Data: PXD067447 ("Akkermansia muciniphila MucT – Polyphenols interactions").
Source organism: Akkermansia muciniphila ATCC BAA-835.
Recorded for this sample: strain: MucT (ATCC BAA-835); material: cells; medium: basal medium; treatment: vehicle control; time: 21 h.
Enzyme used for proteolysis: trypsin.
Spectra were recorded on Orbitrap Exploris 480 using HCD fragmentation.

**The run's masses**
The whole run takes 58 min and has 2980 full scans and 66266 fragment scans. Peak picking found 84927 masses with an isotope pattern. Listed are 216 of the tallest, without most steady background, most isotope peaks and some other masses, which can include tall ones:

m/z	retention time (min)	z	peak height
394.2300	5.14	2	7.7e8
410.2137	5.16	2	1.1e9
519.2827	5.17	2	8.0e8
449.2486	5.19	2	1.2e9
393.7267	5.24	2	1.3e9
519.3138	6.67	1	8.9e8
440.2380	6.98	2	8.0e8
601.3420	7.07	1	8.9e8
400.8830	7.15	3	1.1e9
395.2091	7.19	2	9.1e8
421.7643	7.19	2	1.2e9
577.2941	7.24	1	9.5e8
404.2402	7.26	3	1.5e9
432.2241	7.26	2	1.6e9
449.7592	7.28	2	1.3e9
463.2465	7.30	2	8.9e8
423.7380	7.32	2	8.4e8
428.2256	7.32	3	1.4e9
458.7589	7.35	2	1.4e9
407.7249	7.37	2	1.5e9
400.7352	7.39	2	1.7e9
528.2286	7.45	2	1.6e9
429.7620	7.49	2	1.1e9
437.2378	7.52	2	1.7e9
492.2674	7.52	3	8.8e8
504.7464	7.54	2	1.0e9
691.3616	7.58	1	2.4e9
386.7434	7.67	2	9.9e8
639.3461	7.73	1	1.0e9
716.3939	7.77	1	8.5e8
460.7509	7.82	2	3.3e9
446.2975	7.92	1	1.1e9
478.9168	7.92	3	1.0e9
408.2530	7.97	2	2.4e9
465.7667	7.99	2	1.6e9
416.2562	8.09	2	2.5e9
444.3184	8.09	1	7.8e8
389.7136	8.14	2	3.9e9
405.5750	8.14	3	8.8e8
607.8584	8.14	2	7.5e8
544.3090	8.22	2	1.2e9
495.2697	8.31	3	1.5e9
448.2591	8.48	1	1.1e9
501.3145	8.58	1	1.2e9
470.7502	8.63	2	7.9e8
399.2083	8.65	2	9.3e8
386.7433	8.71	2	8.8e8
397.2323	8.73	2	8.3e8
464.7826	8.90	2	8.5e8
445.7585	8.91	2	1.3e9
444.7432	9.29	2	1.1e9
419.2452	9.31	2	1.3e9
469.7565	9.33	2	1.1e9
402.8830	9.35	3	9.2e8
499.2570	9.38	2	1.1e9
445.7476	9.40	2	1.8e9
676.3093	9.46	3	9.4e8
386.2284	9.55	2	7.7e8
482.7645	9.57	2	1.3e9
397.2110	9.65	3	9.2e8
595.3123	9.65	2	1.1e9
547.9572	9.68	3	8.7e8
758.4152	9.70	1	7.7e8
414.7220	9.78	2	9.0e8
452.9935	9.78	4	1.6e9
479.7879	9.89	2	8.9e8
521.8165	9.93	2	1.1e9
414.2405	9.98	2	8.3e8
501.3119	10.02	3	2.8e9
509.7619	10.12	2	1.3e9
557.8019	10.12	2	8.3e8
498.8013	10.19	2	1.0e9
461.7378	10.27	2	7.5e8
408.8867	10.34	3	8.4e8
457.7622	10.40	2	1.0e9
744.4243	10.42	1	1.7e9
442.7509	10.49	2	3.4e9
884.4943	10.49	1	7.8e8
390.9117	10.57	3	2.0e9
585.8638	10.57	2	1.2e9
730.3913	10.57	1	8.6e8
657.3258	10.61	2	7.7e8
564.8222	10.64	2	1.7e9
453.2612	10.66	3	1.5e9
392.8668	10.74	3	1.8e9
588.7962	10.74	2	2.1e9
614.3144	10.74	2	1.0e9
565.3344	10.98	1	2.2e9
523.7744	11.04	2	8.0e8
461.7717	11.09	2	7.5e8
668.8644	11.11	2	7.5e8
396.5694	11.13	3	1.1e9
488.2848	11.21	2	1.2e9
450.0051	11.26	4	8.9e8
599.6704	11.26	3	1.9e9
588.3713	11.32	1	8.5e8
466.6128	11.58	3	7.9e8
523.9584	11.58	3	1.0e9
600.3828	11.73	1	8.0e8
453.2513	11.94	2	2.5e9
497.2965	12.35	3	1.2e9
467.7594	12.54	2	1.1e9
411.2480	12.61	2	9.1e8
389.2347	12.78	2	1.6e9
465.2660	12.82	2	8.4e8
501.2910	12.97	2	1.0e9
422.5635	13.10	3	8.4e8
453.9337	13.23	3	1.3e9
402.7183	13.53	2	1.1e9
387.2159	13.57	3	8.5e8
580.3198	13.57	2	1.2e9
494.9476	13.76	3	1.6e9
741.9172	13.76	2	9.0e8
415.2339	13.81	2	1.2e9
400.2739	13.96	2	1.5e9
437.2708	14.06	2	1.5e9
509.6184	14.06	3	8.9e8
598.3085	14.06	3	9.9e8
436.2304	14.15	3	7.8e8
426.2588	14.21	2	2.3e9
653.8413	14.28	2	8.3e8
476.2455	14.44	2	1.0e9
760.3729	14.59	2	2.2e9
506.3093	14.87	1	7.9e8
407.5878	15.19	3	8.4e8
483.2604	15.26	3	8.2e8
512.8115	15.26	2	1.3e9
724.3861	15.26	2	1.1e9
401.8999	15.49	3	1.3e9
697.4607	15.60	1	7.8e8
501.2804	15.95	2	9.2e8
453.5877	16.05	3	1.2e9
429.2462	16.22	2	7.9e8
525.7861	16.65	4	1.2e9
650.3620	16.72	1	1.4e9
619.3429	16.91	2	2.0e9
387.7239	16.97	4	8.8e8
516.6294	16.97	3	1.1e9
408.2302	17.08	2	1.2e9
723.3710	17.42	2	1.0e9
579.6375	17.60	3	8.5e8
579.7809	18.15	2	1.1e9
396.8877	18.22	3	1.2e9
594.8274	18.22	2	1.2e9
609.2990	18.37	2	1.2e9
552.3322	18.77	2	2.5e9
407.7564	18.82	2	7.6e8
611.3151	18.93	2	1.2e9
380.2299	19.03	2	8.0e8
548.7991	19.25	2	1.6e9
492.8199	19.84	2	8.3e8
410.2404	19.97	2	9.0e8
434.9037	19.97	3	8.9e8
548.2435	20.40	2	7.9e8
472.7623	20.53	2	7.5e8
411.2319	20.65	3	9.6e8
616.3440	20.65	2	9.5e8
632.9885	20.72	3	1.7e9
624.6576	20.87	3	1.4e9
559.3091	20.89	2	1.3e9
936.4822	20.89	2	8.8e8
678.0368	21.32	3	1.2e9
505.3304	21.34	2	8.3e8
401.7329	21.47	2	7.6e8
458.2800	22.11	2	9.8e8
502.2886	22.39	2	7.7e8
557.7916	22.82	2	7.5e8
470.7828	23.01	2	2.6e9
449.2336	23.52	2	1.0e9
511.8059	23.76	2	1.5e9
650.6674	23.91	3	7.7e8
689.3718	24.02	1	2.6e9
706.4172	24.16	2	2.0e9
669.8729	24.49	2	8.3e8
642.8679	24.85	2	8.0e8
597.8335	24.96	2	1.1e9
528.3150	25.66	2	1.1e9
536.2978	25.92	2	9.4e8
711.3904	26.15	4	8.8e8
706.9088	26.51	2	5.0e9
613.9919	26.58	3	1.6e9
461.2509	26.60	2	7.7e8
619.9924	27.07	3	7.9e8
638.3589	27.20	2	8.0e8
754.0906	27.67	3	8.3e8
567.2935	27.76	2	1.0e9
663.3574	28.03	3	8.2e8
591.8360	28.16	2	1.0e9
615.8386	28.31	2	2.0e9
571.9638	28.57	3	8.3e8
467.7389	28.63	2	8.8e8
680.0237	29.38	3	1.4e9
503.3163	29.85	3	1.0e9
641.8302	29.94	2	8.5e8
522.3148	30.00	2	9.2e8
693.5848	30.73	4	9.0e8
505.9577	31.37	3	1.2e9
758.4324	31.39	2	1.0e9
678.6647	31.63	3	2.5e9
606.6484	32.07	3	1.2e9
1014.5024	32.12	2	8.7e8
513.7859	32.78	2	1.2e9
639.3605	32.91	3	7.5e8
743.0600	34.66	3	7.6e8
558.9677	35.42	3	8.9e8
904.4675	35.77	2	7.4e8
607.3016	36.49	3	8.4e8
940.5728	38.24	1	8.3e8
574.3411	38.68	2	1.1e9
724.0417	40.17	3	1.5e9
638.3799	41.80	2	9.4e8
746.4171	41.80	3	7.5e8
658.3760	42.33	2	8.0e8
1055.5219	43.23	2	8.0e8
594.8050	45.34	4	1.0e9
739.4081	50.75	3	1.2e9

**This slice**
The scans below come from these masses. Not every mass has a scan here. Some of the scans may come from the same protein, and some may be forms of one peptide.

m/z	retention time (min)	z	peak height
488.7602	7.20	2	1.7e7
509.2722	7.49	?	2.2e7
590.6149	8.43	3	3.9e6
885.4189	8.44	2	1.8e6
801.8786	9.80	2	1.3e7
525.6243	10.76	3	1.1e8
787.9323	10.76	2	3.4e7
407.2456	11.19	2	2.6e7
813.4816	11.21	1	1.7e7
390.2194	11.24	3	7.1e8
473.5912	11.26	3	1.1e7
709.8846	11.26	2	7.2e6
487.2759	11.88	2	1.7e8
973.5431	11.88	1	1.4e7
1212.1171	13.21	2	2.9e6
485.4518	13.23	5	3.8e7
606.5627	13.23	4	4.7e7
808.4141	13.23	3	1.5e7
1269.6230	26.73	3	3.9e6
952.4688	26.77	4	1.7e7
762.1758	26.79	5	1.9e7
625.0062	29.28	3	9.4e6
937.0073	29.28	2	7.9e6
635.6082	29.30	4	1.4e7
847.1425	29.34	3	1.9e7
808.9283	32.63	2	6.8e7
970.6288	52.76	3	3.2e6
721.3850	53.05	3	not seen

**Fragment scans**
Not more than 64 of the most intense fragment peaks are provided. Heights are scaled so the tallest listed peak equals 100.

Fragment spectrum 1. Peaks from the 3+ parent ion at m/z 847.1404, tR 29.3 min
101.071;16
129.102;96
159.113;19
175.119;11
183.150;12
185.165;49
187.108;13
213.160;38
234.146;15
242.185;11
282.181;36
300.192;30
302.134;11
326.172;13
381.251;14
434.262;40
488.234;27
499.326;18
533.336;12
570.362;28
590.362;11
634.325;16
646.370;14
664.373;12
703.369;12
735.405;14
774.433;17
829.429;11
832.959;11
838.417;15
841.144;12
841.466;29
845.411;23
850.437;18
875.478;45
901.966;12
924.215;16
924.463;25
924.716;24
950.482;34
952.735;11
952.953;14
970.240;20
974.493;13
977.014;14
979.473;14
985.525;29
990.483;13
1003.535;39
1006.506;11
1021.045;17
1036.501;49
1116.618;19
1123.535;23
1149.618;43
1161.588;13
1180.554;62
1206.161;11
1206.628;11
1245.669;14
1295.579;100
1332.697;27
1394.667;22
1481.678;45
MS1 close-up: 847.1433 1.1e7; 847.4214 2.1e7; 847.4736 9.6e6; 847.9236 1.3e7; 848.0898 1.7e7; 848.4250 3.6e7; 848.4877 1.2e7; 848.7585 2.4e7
Ion assignments:
175.119 y1 +R
646.370 y5
774.433 y6 +Q
875.478 y7 +T
1003.535 y8 +Q
1116.618 y9 +L
1245.669 y10 +E
1332.697 y11 +S
985.525 y17^2
1021.045 y18^2 +A
1149.618 y21^2 +SGI
1206.161 y22^2 +L
242.185 b2 +KL
499.326 b5 +SGI
570.362 b6 +A
832.959 b16^2
977.014 y17-NH3^2
841.144 precursor-H2O^3
841.466 precursor-NH3^3
282.181 int IAP
101.071 imm(Q)
Sequences that fit:
- KLSGIAPQKGNISELQTQMNLIR (near certain)

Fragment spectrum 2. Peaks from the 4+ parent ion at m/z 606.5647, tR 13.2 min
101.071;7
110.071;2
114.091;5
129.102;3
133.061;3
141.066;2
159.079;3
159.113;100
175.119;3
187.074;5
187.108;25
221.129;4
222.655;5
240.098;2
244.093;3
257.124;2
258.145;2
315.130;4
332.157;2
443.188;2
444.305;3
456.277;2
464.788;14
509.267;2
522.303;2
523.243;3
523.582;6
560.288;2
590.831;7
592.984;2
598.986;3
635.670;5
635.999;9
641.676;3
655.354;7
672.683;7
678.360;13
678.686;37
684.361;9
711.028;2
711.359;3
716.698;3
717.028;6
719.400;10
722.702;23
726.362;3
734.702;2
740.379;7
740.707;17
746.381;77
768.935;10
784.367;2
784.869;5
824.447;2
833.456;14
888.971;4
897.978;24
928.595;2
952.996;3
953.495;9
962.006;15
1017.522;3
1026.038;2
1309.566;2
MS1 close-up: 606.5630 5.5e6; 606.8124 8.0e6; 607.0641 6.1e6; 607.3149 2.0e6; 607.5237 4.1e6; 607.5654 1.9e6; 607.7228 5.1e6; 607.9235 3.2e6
Ion assignments:
175.119 y1 +R
444.305 y3 +RL
222.655 y3^2
464.788 y7^2
522.303 y8^2 +D
590.831 y9^2 +H
655.354 y10^2 +E
719.400 y11^2 +K
768.935 y12^2 +V
833.456 y13^2 +E
897.978 y14^2 +E
598.986 y14^3
962.006 y15^2 +Q
641.676 y15^3
1026.038 y16^2 +Q
684.361 y16^3
722.702 y17^3 +D
746.381 y18^3 +A
187.108 b2 +SV
258.145 b3 +A
456.277 y7-NH3^2
824.447 y13-H2O^2
888.971 y14-H2O^2
952.996 y15-H2O^2
953.495 y15-NH3^2
1017.522 y16-NH3^2
159.113 a2
244.093 int DQ
257.124 int QQ
315.130 int ADQ
443.188 int ADQQ
101.071 imm(Q)
110.071 imm(H)
Sequences that fit:
- SVADQQEEVKEHDQKIDRLR (near certain)

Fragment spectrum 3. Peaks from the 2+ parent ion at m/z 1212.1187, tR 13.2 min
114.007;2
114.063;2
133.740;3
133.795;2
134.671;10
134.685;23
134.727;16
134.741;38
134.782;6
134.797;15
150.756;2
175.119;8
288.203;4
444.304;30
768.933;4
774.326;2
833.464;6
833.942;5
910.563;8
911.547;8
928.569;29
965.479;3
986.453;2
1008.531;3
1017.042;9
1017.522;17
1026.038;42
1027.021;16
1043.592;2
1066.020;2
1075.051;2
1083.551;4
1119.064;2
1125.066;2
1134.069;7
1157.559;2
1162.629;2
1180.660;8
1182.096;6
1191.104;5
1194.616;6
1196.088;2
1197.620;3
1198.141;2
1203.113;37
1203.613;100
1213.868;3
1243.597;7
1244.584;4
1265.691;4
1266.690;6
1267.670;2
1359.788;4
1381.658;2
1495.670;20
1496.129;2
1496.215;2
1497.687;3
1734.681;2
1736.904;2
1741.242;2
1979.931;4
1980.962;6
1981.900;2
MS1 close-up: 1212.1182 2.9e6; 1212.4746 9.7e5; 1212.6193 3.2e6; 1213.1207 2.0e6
Same neutral mass as scan 2, at another charge and at about the same time. Recurring here: scan 2's y1, y3, y12^2, y13^2 and y16^2.
Ion assignments:
175.119 y1 +R
288.203 y2 +L
444.304 y3 +R
928.569 y7
1043.592 y8 +D
1180.660 y9 +H
768.933 y12^2 +VKE
833.464 y13^2 +E
1026.038 y16^2 +QQE
1083.551 y17^2 +D
1119.064 y18^2 +A
986.453 b9
1243.597 b11 +KE
1495.670 b13 +HD
1979.931 b17
1125.066 b19^2 +RL
910.563 y7-H2O
911.547 y7-NH3
1162.629 y9-H2O
1017.042 y16-H2O^2
1017.522 y16-NH3^2
1075.051 y17-NH3^2
1203.113 precursor-H2O^2
1203.613 precursor-NH3^2
Sequences that fit:
- SVADQQEEVKEHDQKIDRLR (near certain)

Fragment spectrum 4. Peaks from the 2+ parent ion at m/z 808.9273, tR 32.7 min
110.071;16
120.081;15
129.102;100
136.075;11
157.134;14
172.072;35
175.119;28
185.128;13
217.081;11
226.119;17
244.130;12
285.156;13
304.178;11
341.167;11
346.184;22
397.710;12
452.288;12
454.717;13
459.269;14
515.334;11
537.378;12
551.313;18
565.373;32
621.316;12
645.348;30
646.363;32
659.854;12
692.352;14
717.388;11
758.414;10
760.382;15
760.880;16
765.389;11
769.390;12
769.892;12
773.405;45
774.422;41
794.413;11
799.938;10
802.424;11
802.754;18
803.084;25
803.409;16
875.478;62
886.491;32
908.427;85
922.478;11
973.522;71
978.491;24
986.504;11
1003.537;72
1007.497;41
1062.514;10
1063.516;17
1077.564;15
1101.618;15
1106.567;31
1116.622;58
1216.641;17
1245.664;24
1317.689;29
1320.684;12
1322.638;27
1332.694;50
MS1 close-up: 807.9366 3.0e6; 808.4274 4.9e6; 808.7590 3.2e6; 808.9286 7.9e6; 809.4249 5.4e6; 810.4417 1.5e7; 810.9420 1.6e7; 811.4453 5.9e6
Against scan 1, the neutral mass is about 922.56 Da lighter. Recurring here: scan 1's y1, y6, y7, y8, y9, y10 and y11.
Ion assignments:
175.119 y1 +R
515.334 y4 +NLI
774.422 y6 +QM
875.478 y7 +T
1003.537 y8 +Q
1116.622 y9 +L
1245.664 y10 +E
1332.694 y11 +S
172.072 b2 +GN
285.156 b3 +I
986.504 y8-NH3
Sequences that fit:
- GNISELQTQMNLIR (near certain)
Apparently also in the isolation window: RFPGYATDVVTDKSIQWLGNR/3 at m/z 808.42, with b2 304.178, y3 346.184, y4 459.269, b5 621.316, y5 645.348, b6 692.352, y6 773.405, y7 886.491, b8 908.427, y8 973.522, b9 1007.497, y9 1101.618, b10 1106.567, y10 1216.641, y11 1317.689, b12 1322.638

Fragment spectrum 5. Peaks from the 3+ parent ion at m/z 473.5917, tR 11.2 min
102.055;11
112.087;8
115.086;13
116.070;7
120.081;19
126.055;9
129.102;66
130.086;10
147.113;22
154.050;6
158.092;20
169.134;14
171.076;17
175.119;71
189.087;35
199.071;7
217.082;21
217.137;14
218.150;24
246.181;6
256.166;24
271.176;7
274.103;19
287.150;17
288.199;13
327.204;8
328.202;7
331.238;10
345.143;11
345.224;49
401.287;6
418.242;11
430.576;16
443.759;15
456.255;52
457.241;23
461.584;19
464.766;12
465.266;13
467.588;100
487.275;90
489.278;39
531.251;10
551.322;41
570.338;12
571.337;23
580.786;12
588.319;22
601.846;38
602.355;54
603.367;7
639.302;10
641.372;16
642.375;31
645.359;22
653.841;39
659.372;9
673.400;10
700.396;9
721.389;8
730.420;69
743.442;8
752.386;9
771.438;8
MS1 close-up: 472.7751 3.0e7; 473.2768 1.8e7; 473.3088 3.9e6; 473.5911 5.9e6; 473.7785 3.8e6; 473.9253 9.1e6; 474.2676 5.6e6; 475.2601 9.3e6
Ion assignments:
175.119 y1 +R
288.199 y2 +L
401.287 y3 +L
659.372 y5 +EE
443.759 y7^2 +AR
487.275 y8^2 +S
551.322 y9^2 +K
601.846 y10^2 +T
645.359 y11^2 +S
430.576 y11^3
217.082 b2 +ES
158.092 y1-NH3
271.176 y2-NH3
199.071 b2-H2O
102.055 a1
189.087 a2
467.588 precursor-H2O^3
112.087 imm(R-NH3)
Sequences that fit:
- ESTKSAREELLR (near certain)

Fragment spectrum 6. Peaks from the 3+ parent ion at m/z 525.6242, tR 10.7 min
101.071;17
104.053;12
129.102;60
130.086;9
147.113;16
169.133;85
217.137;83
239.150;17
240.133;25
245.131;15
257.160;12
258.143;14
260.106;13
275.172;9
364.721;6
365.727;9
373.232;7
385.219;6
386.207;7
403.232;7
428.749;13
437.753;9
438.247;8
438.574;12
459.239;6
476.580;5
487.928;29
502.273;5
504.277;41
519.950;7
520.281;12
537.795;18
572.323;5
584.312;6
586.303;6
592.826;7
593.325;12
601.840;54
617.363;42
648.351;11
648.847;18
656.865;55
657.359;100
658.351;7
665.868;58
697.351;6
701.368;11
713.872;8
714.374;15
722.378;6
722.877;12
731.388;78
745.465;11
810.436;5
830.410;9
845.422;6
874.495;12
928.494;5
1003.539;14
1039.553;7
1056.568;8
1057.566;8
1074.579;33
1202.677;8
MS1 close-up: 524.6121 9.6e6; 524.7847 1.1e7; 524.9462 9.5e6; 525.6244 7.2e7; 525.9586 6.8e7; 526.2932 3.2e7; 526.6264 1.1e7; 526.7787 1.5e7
Ion assignments:
147.113 y1 +K
275.172 y2 +Q
403.232 y3 +Q
504.277 y4 +T
617.363 y5 +L
745.465 y6 +K
373.232 y6^2
874.495 y7 +E
437.753 y7^2
1003.539 y8 +E
502.273 y8^2
1074.579 y9 +A
537.795 y9^2
1202.677 y10 +K
601.840 y10^2
665.868 y11^2 +Q
731.388 y12^2 +M
487.928 y12^3
245.131 b2 +LM
572.323 b5 +QKA
701.368 b6 +E
830.410 b7 +E
129.102 y1-H2O
130.086 y1-NH3
257.160 y2-H2O
258.143 y2-NH3
385.219 y3-H2O
386.207 y3-NH3
364.721 y6-NH3^2
428.749 y7-H2O^2
1056.568 y9-H2O
1057.566 y9-NH3
592.826 y10-H2O^2
593.325 y10-NH3^2
656.865 y11-H2O^2
657.359 y11-NH3^2
722.378 y12-H2O^2
722.877 y12-NH3^2
217.137 a2
519.950 precursor-NH3^3
260.106 int MQ
459.239 int MQKA
101.071 imm(Q)
104.053 imm(M)
520.281 precursor-NH3^3+i
Sequences that fit:
- LMQKAEEKLTQQK (near certain)

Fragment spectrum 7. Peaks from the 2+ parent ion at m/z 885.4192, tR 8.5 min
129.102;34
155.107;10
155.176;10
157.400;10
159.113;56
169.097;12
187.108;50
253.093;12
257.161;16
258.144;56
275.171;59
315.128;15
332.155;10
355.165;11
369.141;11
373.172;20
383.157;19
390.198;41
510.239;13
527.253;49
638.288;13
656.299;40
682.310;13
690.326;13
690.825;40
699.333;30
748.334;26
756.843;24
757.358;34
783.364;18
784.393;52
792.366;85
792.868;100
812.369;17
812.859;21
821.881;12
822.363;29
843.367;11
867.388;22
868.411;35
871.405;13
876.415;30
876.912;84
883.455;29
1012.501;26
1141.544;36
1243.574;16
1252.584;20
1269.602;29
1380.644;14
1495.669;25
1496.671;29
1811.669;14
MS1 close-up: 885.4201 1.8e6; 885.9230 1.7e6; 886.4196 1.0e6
Against scan 3, this peptide measures about 653.40 Da lighter. Recurring here: scan 3's b11 and b13. Shifted by that mass, divided by the ion's charge: that scan's y7 to 275.171 (y2 here), y8 to 390.198 (y3 here), y9 to 527.253 (y4 here), y16^2 to 699.333 (y11^2 here), y17^2 to 756.843 (y12^2 here).
Ion assignments:
275.171 y2 +QK
390.198 y3 +D
527.253 y4 +H
656.299 y5 +E
784.393 y6 +K
883.455 y7 +V
1012.501 y8 +E
1141.544 y9 +E
1269.602 y10 +Q
699.333 y11^2 +Q
756.843 y12^2 +D
792.366 y13^2 +A
187.108 b2 +SV
258.144 b3 +A
373.172 b4 +D
1243.574 b11
1380.644 b12 +H
690.825 b12^2
1495.669 b13 +D
748.334 b13^2
812.369 b14^2 +Q
129.102 y1-H2O
257.161 y2-H2O
510.239 y4-NH3
638.288 y5-H2O
1252.584 y10-NH3
690.326 y11-H2O^2
783.364 y13-H2O^2
169.097 b2-H2O
355.165 b4-H2O
682.310 b12-NH3^2
159.113 a2
876.415 precursor-H2O^2
876.912 precursor-NH3^2
253.093 int HD
315.128 int ADQ
792.868 y13^2+i
1496.671 b13+i
Sequences that fit:
- SVADQQEEVKEHDQK (near certain)

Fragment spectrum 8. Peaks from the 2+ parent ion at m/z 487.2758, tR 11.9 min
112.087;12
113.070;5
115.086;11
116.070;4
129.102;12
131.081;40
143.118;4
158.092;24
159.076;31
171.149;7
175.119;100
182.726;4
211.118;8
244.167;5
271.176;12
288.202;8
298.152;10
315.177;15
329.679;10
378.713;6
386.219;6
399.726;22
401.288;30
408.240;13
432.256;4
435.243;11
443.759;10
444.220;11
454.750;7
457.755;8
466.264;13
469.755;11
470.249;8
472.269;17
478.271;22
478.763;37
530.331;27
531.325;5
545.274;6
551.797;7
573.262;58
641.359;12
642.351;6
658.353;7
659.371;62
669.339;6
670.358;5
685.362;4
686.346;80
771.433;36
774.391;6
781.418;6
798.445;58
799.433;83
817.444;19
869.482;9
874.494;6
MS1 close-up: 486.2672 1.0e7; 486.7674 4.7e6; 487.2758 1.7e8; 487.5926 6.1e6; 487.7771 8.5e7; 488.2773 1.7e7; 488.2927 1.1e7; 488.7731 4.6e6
Against scan 5, the neutral mass is about 445.22 Da lighter. Shared peaks include scan 5's y1, y2, y3, y5 and y7^2.
Ion assignments:
175.119 y1 +R
288.202 y2 +L
401.288 y3 +L
530.331 y4 +E
659.371 y5 +E
408.240 y6^2 +R
443.759 y7^2 +A
159.076 b2 +SA
315.177 b3 +R
444.220 b4 +E
573.262 b5 +E
686.346 b6 +L
799.433 b7 +L
158.092 y1-NH3
271.176 y2-NH3
641.359 y5-H2O
642.351 y5-NH3
798.445 y6-NH3
399.726 y6-NH3^2
869.482 y7-NH3
435.243 y7-NH3^2
298.152 b3-NH3
781.418 b7-H2O
131.081 a2
658.353 a6
771.433 a7
478.271 precursor-H2O^2
478.763 precursor-NH3^2
112.087 imm(R-NH3)
Sequences that fit:
- SAREELLR (near certain)

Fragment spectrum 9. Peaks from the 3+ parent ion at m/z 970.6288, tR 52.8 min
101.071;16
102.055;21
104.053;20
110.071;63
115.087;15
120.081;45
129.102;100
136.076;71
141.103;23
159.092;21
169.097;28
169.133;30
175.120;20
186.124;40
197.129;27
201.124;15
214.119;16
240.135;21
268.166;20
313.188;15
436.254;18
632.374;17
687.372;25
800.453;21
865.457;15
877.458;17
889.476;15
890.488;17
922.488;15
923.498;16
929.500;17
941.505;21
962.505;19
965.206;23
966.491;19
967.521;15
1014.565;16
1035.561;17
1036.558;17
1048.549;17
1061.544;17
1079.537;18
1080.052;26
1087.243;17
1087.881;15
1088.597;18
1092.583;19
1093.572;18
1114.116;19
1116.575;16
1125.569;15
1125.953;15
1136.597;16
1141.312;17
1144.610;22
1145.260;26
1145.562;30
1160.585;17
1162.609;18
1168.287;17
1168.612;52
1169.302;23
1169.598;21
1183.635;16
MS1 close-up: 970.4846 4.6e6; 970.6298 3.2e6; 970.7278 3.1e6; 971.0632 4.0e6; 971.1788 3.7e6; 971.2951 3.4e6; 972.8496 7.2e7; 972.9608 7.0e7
Ion assignments: -
Sequences that fit: unassigned

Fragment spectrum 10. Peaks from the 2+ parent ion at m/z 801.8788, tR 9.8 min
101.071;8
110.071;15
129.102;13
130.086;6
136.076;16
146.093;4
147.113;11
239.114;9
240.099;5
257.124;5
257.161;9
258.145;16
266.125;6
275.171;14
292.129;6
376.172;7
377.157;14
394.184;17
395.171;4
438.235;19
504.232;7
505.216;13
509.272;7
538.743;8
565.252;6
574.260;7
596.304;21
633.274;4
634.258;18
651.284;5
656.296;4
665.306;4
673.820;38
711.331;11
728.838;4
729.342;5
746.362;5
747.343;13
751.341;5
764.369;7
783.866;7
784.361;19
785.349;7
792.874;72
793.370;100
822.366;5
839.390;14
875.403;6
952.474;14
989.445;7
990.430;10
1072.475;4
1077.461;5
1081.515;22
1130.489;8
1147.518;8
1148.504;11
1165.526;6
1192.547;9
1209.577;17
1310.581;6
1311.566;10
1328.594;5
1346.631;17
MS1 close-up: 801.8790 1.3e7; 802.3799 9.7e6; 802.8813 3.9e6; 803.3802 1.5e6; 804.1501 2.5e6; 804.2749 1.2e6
Ion assignments:
147.113 y1 +K
275.171 y2 +Q
438.235 y3 +Y
509.272 y4 +A
596.304 y5 +S
711.331 y6 +D
839.390 y7 +Q
952.474 y8 +I
1081.515 y9 +E
1209.577 y10 +Q
1346.631 y11 +H
673.820 y11^2
257.124 b2 +QQ
394.184 b3 +H
651.284 b5 +QE
764.369 b6 +I
504.232 b8^2 +QD
1165.526 b10 +SA
1328.594 b11 +Y
129.102 y1-H2O
130.086 y1-NH3
257.161 y2-H2O
258.145 y2-NH3
822.366 y7-NH3
1192.547 y10-NH3
665.306 y11-NH3^2
729.342 y12-NH3^2
239.114 b2-H2O
240.099 b2-NH3
376.172 b3-H2O
377.157 b3-NH3
505.216 b4-NH3
633.274 b5-H2O
634.258 b5-NH3
746.362 b6-H2O
747.343 b6-NH3
875.403 b7-NH3
989.445 b8-H2O
990.430 b8-NH3
1077.461 b9-NH3
538.743 b9-H2O^2
1147.518 b10-H2O
1148.504 b10-NH3
574.260 b10-H2O^2
1310.581 b11-H2O
1311.566 b11-NH3
101.071 a1
792.874 precursor-H2O^2
793.370 precursor-NH3^2
266.125 int QH
292.129 int YQ
110.071 imm(H)
136.076 imm(Y)
Sequences that fit:
- QQHQEIQDSAYQK (near certain)

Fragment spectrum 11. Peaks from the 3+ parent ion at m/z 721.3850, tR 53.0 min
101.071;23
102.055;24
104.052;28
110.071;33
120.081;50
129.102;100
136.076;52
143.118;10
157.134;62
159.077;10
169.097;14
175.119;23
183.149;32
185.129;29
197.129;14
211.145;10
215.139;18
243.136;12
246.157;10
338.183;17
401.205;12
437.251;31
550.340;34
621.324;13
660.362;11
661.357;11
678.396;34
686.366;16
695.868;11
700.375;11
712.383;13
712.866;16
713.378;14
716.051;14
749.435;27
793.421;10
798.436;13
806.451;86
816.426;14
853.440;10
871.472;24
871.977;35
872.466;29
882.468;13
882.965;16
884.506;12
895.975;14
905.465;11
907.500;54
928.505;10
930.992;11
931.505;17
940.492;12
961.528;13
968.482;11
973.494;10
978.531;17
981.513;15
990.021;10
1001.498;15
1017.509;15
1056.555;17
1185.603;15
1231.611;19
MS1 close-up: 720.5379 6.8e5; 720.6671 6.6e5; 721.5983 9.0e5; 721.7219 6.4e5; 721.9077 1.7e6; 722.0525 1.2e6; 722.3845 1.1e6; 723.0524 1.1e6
Ion assignments: -
Sequences that fit: unidentified

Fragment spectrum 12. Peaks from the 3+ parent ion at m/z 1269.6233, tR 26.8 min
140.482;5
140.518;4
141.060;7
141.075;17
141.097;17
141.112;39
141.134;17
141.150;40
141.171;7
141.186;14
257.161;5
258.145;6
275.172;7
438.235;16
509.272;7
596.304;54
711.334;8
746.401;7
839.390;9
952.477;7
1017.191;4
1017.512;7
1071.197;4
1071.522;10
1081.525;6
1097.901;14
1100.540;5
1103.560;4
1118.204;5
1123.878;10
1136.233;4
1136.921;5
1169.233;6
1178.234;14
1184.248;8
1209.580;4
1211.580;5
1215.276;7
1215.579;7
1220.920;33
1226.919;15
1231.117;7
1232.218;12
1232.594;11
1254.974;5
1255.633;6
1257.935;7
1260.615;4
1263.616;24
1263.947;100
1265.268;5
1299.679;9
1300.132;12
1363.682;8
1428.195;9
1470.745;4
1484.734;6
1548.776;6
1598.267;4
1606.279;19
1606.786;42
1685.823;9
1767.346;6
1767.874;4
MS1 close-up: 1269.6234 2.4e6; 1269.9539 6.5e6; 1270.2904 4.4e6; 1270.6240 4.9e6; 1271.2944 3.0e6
Against scan 10, this peptide measures about 2204.11 Da heavier. Recurring here: that scan's y3, y4, y5, y6, y7, y8, y9 and y10. Shifted by that mass, divided by the ion's charge: scan 10's b8^2 to 1606.279 (b26^2 here).
Ion assignments:
275.172 y2 +QK
438.235 y3 +Y
509.272 y4 +A
596.304 y5 +S
711.334 y6 +D
839.390 y7 +Q
952.477 y8 +I
1081.525 y9 +E
1209.580 y10 +Q
1231.117 b20^2
1363.682 b22^2 +HQ
1428.195 b23^2 +E
1484.734 b24^2 +I
1548.776 b25^2 +Q
1606.279 b26^2 +D
257.161 y2-H2O
258.145 y2-NH3
1263.616 precursor-H2O^3
1263.947 precursor-NH3^3
1606.786 b26^2+i
Sequences that fit:
- AAEEDIERFQQAYLQQKRQQHQEIQDSAYQK (very likely)

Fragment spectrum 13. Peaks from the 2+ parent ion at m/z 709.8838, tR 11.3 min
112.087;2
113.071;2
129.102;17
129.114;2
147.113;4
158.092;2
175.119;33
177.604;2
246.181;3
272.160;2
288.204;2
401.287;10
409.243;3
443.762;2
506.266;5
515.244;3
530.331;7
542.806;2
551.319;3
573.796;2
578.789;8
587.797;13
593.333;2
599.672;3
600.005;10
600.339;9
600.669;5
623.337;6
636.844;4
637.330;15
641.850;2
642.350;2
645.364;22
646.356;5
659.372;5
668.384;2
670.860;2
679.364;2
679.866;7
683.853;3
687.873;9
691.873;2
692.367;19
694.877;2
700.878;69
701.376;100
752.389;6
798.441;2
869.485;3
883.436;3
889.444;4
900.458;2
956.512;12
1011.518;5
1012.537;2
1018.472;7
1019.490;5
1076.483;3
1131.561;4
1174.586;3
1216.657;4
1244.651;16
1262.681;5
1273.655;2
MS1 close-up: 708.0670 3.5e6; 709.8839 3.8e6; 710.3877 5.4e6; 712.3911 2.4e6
Same neutral mass as scan 5, at another charge and at about the same time. The peaks in common include scan 5's y1, y2, y3, y5, y7^2, y9^2 and y11^2.
Ion assignments:
175.119 y1 +R
288.204 y2 +L
401.287 y3 +L
530.331 y4 +E
659.372 y5 +E
443.762 y7^2 +AR
551.319 y9^2 +KS
645.364 y11^2 +ST
889.444 b8
1018.472 b9 +E
1131.561 b10 +L
1244.651 b11 +L
158.092 y1-NH3
642.350 y5-NH3
798.441 y6-NH3
869.485 y7-NH3
956.512 y8-NH3
542.806 y9-NH3^2
593.333 y10-NH3^2
636.844 y11-NH3^2
515.244 b5-H2O
1216.657 a11
700.878 precursor-H2O^2
701.376 precursor-NH3^2
112.087 imm(R-NH3)
129.114 imm(R)
Sequences that fit:
- ESTKSAREELLR (near certain)

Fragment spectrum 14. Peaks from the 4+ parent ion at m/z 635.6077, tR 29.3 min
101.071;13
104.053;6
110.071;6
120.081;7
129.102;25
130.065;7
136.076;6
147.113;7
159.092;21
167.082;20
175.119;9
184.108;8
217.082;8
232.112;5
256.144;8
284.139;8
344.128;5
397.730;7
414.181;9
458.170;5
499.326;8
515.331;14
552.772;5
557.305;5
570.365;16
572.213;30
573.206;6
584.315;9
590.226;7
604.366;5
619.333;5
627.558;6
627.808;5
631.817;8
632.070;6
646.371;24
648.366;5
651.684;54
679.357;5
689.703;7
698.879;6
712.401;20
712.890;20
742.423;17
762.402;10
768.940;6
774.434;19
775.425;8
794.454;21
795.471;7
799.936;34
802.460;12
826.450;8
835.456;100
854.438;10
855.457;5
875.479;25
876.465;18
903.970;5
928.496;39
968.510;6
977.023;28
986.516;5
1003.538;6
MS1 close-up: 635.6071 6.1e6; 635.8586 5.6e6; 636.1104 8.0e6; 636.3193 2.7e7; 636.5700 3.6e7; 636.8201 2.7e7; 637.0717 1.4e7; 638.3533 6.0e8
Same neutral mass as scan 1, in a different charge state and at about the same time. Shared peaks include that scan's b5, b6, y1, y5, y6, y7 and y8.
Ion assignments:
175.119 y1 +R
515.331 y4 +NLI
646.371 y5 +M
774.434 y6 +Q
875.479 y7 +T
1003.538 y8 +Q
499.326 b5
570.365 b6 +A
795.471 b8 +PQ
604.366 b12^2
712.401 b14^2 +SE
768.940 b15^2 +L
986.516 y8-NH3
928.496 y16-NH3^2
977.023 y17-NH3^2
101.071 imm(Q)
104.053 imm(M)
Sequences that fit:
- KLSGIAPQKGNISELQTQMNLIR (near certain)

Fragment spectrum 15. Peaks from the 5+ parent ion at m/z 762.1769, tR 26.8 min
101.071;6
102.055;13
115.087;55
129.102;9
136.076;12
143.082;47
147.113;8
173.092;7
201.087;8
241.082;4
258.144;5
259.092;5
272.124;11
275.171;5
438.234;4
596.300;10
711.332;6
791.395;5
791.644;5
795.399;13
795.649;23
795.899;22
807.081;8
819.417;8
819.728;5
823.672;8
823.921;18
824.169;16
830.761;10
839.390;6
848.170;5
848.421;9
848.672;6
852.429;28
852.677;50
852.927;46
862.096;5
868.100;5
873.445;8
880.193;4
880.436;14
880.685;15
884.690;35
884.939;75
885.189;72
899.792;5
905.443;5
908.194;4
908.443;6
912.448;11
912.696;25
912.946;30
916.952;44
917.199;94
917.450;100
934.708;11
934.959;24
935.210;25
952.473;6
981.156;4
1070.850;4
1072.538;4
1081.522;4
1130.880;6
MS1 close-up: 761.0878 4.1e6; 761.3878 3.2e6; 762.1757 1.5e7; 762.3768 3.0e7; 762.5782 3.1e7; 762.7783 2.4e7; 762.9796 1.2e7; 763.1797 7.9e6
Same neutral mass as scan 12, at another charge and at about the same time. Shared peaks include that scan's y2, y3, y5, y6, y7, y8 and y9.
Ion assignments:
147.113 y1 +K
275.171 y2 +Q
438.234 y3 +Y
596.300 y5 +SA
711.332 y6 +D
839.390 y7 +Q
952.473 y8 +I
1081.522 y9 +E
807.081 y19^3
830.761 y20^3 +A
873.445 y21^3 +Q
143.082 b2 +AA
272.124 b3 +E
129.102 y1-H2O
258.144 y2-NH3
115.087 a2
101.071 imm(Q)
102.055 imm(E)
136.076 imm(Y)
Sequences that fit:
- AAEEDIERFQQAYLQQKRQQHQEIQDSAYQK (very likely)

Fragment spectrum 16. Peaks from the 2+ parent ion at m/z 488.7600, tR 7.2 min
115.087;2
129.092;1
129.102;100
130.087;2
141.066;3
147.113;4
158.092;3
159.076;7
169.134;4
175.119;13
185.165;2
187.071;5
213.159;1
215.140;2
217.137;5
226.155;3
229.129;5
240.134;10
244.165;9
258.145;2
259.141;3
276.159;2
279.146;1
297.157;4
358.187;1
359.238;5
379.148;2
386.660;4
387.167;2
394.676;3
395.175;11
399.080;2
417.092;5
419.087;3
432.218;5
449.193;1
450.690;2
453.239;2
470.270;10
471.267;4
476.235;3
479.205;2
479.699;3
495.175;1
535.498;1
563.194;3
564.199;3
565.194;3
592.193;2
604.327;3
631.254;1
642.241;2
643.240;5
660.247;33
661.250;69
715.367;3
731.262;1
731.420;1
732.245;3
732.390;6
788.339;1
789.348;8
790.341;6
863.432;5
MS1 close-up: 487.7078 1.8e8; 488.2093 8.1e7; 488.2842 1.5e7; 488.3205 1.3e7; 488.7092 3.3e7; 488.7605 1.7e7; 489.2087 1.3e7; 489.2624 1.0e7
Against scan 6, the neutral mass is about 598.35 Da lighter. The peaks in common include that scan's y1. Shifted by that mass, divided by the ion's charge: scan 6's y9 to 476.235 (y4 here), y10 to 604.327 (y5 here), y12^2 to 432.218 (y7^2 here).
Ion assignments:
147.113 y1 +K
276.159 y2 +E
476.235 y4 +AE
604.327 y5 +K
732.390 y6 +Q
863.432 y7 +M
432.218 y7^2
129.102 y1-H2O
130.087 y1-NH3
258.145 y2-H2O
715.367 y6-NH3
358.187 y6-NH3^2
217.137 a2
Sequences that fit:
- LMQKAEEK (very likely)

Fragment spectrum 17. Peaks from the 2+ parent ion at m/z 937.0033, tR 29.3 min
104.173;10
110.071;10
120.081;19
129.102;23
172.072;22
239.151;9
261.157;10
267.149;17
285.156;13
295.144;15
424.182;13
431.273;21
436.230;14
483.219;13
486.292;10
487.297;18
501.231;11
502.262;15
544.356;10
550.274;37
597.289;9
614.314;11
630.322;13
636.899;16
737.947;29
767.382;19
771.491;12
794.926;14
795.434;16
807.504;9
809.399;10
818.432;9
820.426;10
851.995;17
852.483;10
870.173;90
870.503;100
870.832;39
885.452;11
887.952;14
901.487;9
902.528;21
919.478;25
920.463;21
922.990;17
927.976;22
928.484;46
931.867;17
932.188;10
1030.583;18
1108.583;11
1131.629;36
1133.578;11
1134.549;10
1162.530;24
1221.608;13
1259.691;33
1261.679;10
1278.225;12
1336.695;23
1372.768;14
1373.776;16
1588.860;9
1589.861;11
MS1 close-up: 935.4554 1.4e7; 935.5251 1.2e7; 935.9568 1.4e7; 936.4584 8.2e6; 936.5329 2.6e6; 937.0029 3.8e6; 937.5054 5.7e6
Compared with scan 4, the neutral mass is about 256.15 Da heavier. Recurring here: scan 4's b2 and b3. Moved by the same mass: that scan's y1 to 431.273 (y3 here), y4 to 771.491 (y6 here), y6 to 1030.583 (y8 here), y7 to 1131.629 (y9 here), y8 to 1259.691 (y10 here).
Ion assignments:
431.273 y3 +RQK
544.356 y4 +I
771.491 y6 +NL
902.528 y7 +M
1030.583 y8 +Q
1131.629 y9 +T
1259.691 y10 +Q
1372.768 y11 +L
1588.860 y13 +SE
794.926 y13^2
172.072 b2 +GN
285.156 b3 +I
501.231 b5 +SE
614.314 b6 +L
129.102 y1-H2O
483.219 b5-H2O
597.289 b6-NH3
928.484 precursor-NH3^2
795.434 y13^2+i
1373.776 y11+i
1589.861 y13+i
Sequences that fit:
- GNISELQTQMNLIRQK (near certain)

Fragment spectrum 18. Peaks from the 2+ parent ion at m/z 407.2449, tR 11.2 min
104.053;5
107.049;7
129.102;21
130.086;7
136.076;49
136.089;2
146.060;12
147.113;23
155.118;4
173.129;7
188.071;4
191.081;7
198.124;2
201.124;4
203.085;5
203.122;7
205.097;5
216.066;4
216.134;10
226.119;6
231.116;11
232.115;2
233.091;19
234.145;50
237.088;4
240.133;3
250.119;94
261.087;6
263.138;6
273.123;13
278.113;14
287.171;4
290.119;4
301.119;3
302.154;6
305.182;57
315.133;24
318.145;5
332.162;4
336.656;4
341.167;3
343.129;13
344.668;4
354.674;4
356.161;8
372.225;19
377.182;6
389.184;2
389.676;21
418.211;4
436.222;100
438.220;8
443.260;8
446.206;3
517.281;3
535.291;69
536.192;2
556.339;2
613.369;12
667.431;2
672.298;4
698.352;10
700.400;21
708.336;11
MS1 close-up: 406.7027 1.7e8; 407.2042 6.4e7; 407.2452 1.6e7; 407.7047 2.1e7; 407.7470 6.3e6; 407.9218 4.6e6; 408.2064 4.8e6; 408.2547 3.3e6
Ion assignments:
147.113 y1 +K
372.225 y3 +PQ
443.260 y4 +A
556.339 y5 +I
613.369 y6 +G
700.400 y7 +S
201.124 b2 +LS
129.102 y1-H2O
130.086 y1-NH3
240.133 b3-H2O
173.129 a2
Sequences that fit:
- LSGIAPQK (very likely)
Apparently also in the isolation window: NYVMASK/2 at m/z 406.70, with y2 234.145, b2 278.113, y3 305.182, b3 377.182, y4 436.222, y5 535.291, y6 698.352

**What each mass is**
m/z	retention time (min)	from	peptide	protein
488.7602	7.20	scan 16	LMQKAEEK	Chromosome partition protein Smc (B2UQ08)
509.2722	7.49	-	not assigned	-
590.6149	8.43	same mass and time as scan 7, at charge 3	SVADQQEEVKEHDQK	Chromosome partition protein Smc (B2UQ08)
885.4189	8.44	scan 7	SVADQQEEVKEHDQK	Chromosome partition protein Smc (B2UQ08)
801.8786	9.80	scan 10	QQHQEIQDSAYQK	Chromosome partition protein Smc (B2UQ08)
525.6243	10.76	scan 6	LMQKAEEKLTQQK	Chromosome partition protein Smc (B2UQ08)
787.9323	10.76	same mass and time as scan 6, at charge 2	LMQKAEEKLTQQK	Chromosome partition protein Smc (B2UQ08)
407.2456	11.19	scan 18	LSGIAPQK	Chromosome partition protein Smc (B2UQ08)
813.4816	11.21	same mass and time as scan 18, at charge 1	LSGIAPQK	Chromosome partition protein Smc (B2UQ08)
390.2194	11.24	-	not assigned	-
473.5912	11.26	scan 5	ESTKSAREELLR	Chromosome partition protein Smc (B2UQ08)
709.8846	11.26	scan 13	ESTKSAREELLR	Chromosome partition protein Smc (B2UQ08)
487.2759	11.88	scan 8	SAREELLR	Chromosome partition protein Smc (B2UQ08)
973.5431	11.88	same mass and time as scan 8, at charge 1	SAREELLR	Chromosome partition protein Smc (B2UQ08)
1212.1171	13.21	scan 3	SVADQQEEVKEHDQKIDRLR	Chromosome partition protein Smc (B2UQ08)
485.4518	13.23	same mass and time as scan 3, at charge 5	SVADQQEEVKEHDQKIDRLR	Chromosome partition protein Smc (B2UQ08)
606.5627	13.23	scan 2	SVADQQEEVKEHDQKIDRLR	Chromosome partition protein Smc (B2UQ08)
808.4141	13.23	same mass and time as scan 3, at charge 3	SVADQQEEVKEHDQKIDRLR	Chromosome partition protein Smc (B2UQ08)
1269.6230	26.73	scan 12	AAEEDIERFQQAYLQQKRQQHQEIQDSAYQK	Chromosome partition protein Smc (B2UQ08)
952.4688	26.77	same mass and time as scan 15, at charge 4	AAEEDIERFQQAYLQQKRQQHQEIQDSAYQK	Chromosome partition protein Smc (B2UQ08)
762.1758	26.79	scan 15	AAEEDIERFQQAYLQQKRQQHQEIQDSAYQK	Chromosome partition protein Smc (B2UQ08)
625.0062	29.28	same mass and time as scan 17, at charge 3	GNISELQTQMNLIRQK	Chromosome partition protein Smc (B2UQ08)
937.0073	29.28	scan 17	GNISELQTQMNLIRQK	Chromosome partition protein Smc (B2UQ08)
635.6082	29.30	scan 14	KLSGIAPQKGNISELQTQMNLIR	Chromosome partition protein Smc (B2UQ08)
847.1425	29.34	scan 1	KLSGIAPQKGNISELQTQMNLIR	Chromosome partition protein Smc (B2UQ08)
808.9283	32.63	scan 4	GNISELQTQMNLIR	Chromosome partition protein Smc (B2UQ08)
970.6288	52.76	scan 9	not assigned	-
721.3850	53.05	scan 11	not assigned	-

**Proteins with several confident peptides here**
- Scans 1, 2, 3, 4, 5, 6, 7, 8, 10, 12, 13, 14, 15, 16, 17 and 18: 12 peptides of Chromosome partition protein Smc (Amuc_0706, B2UQ08). These scans cover residues 65-115, 123-134, 176-200 and 228-240 of its 349 residues.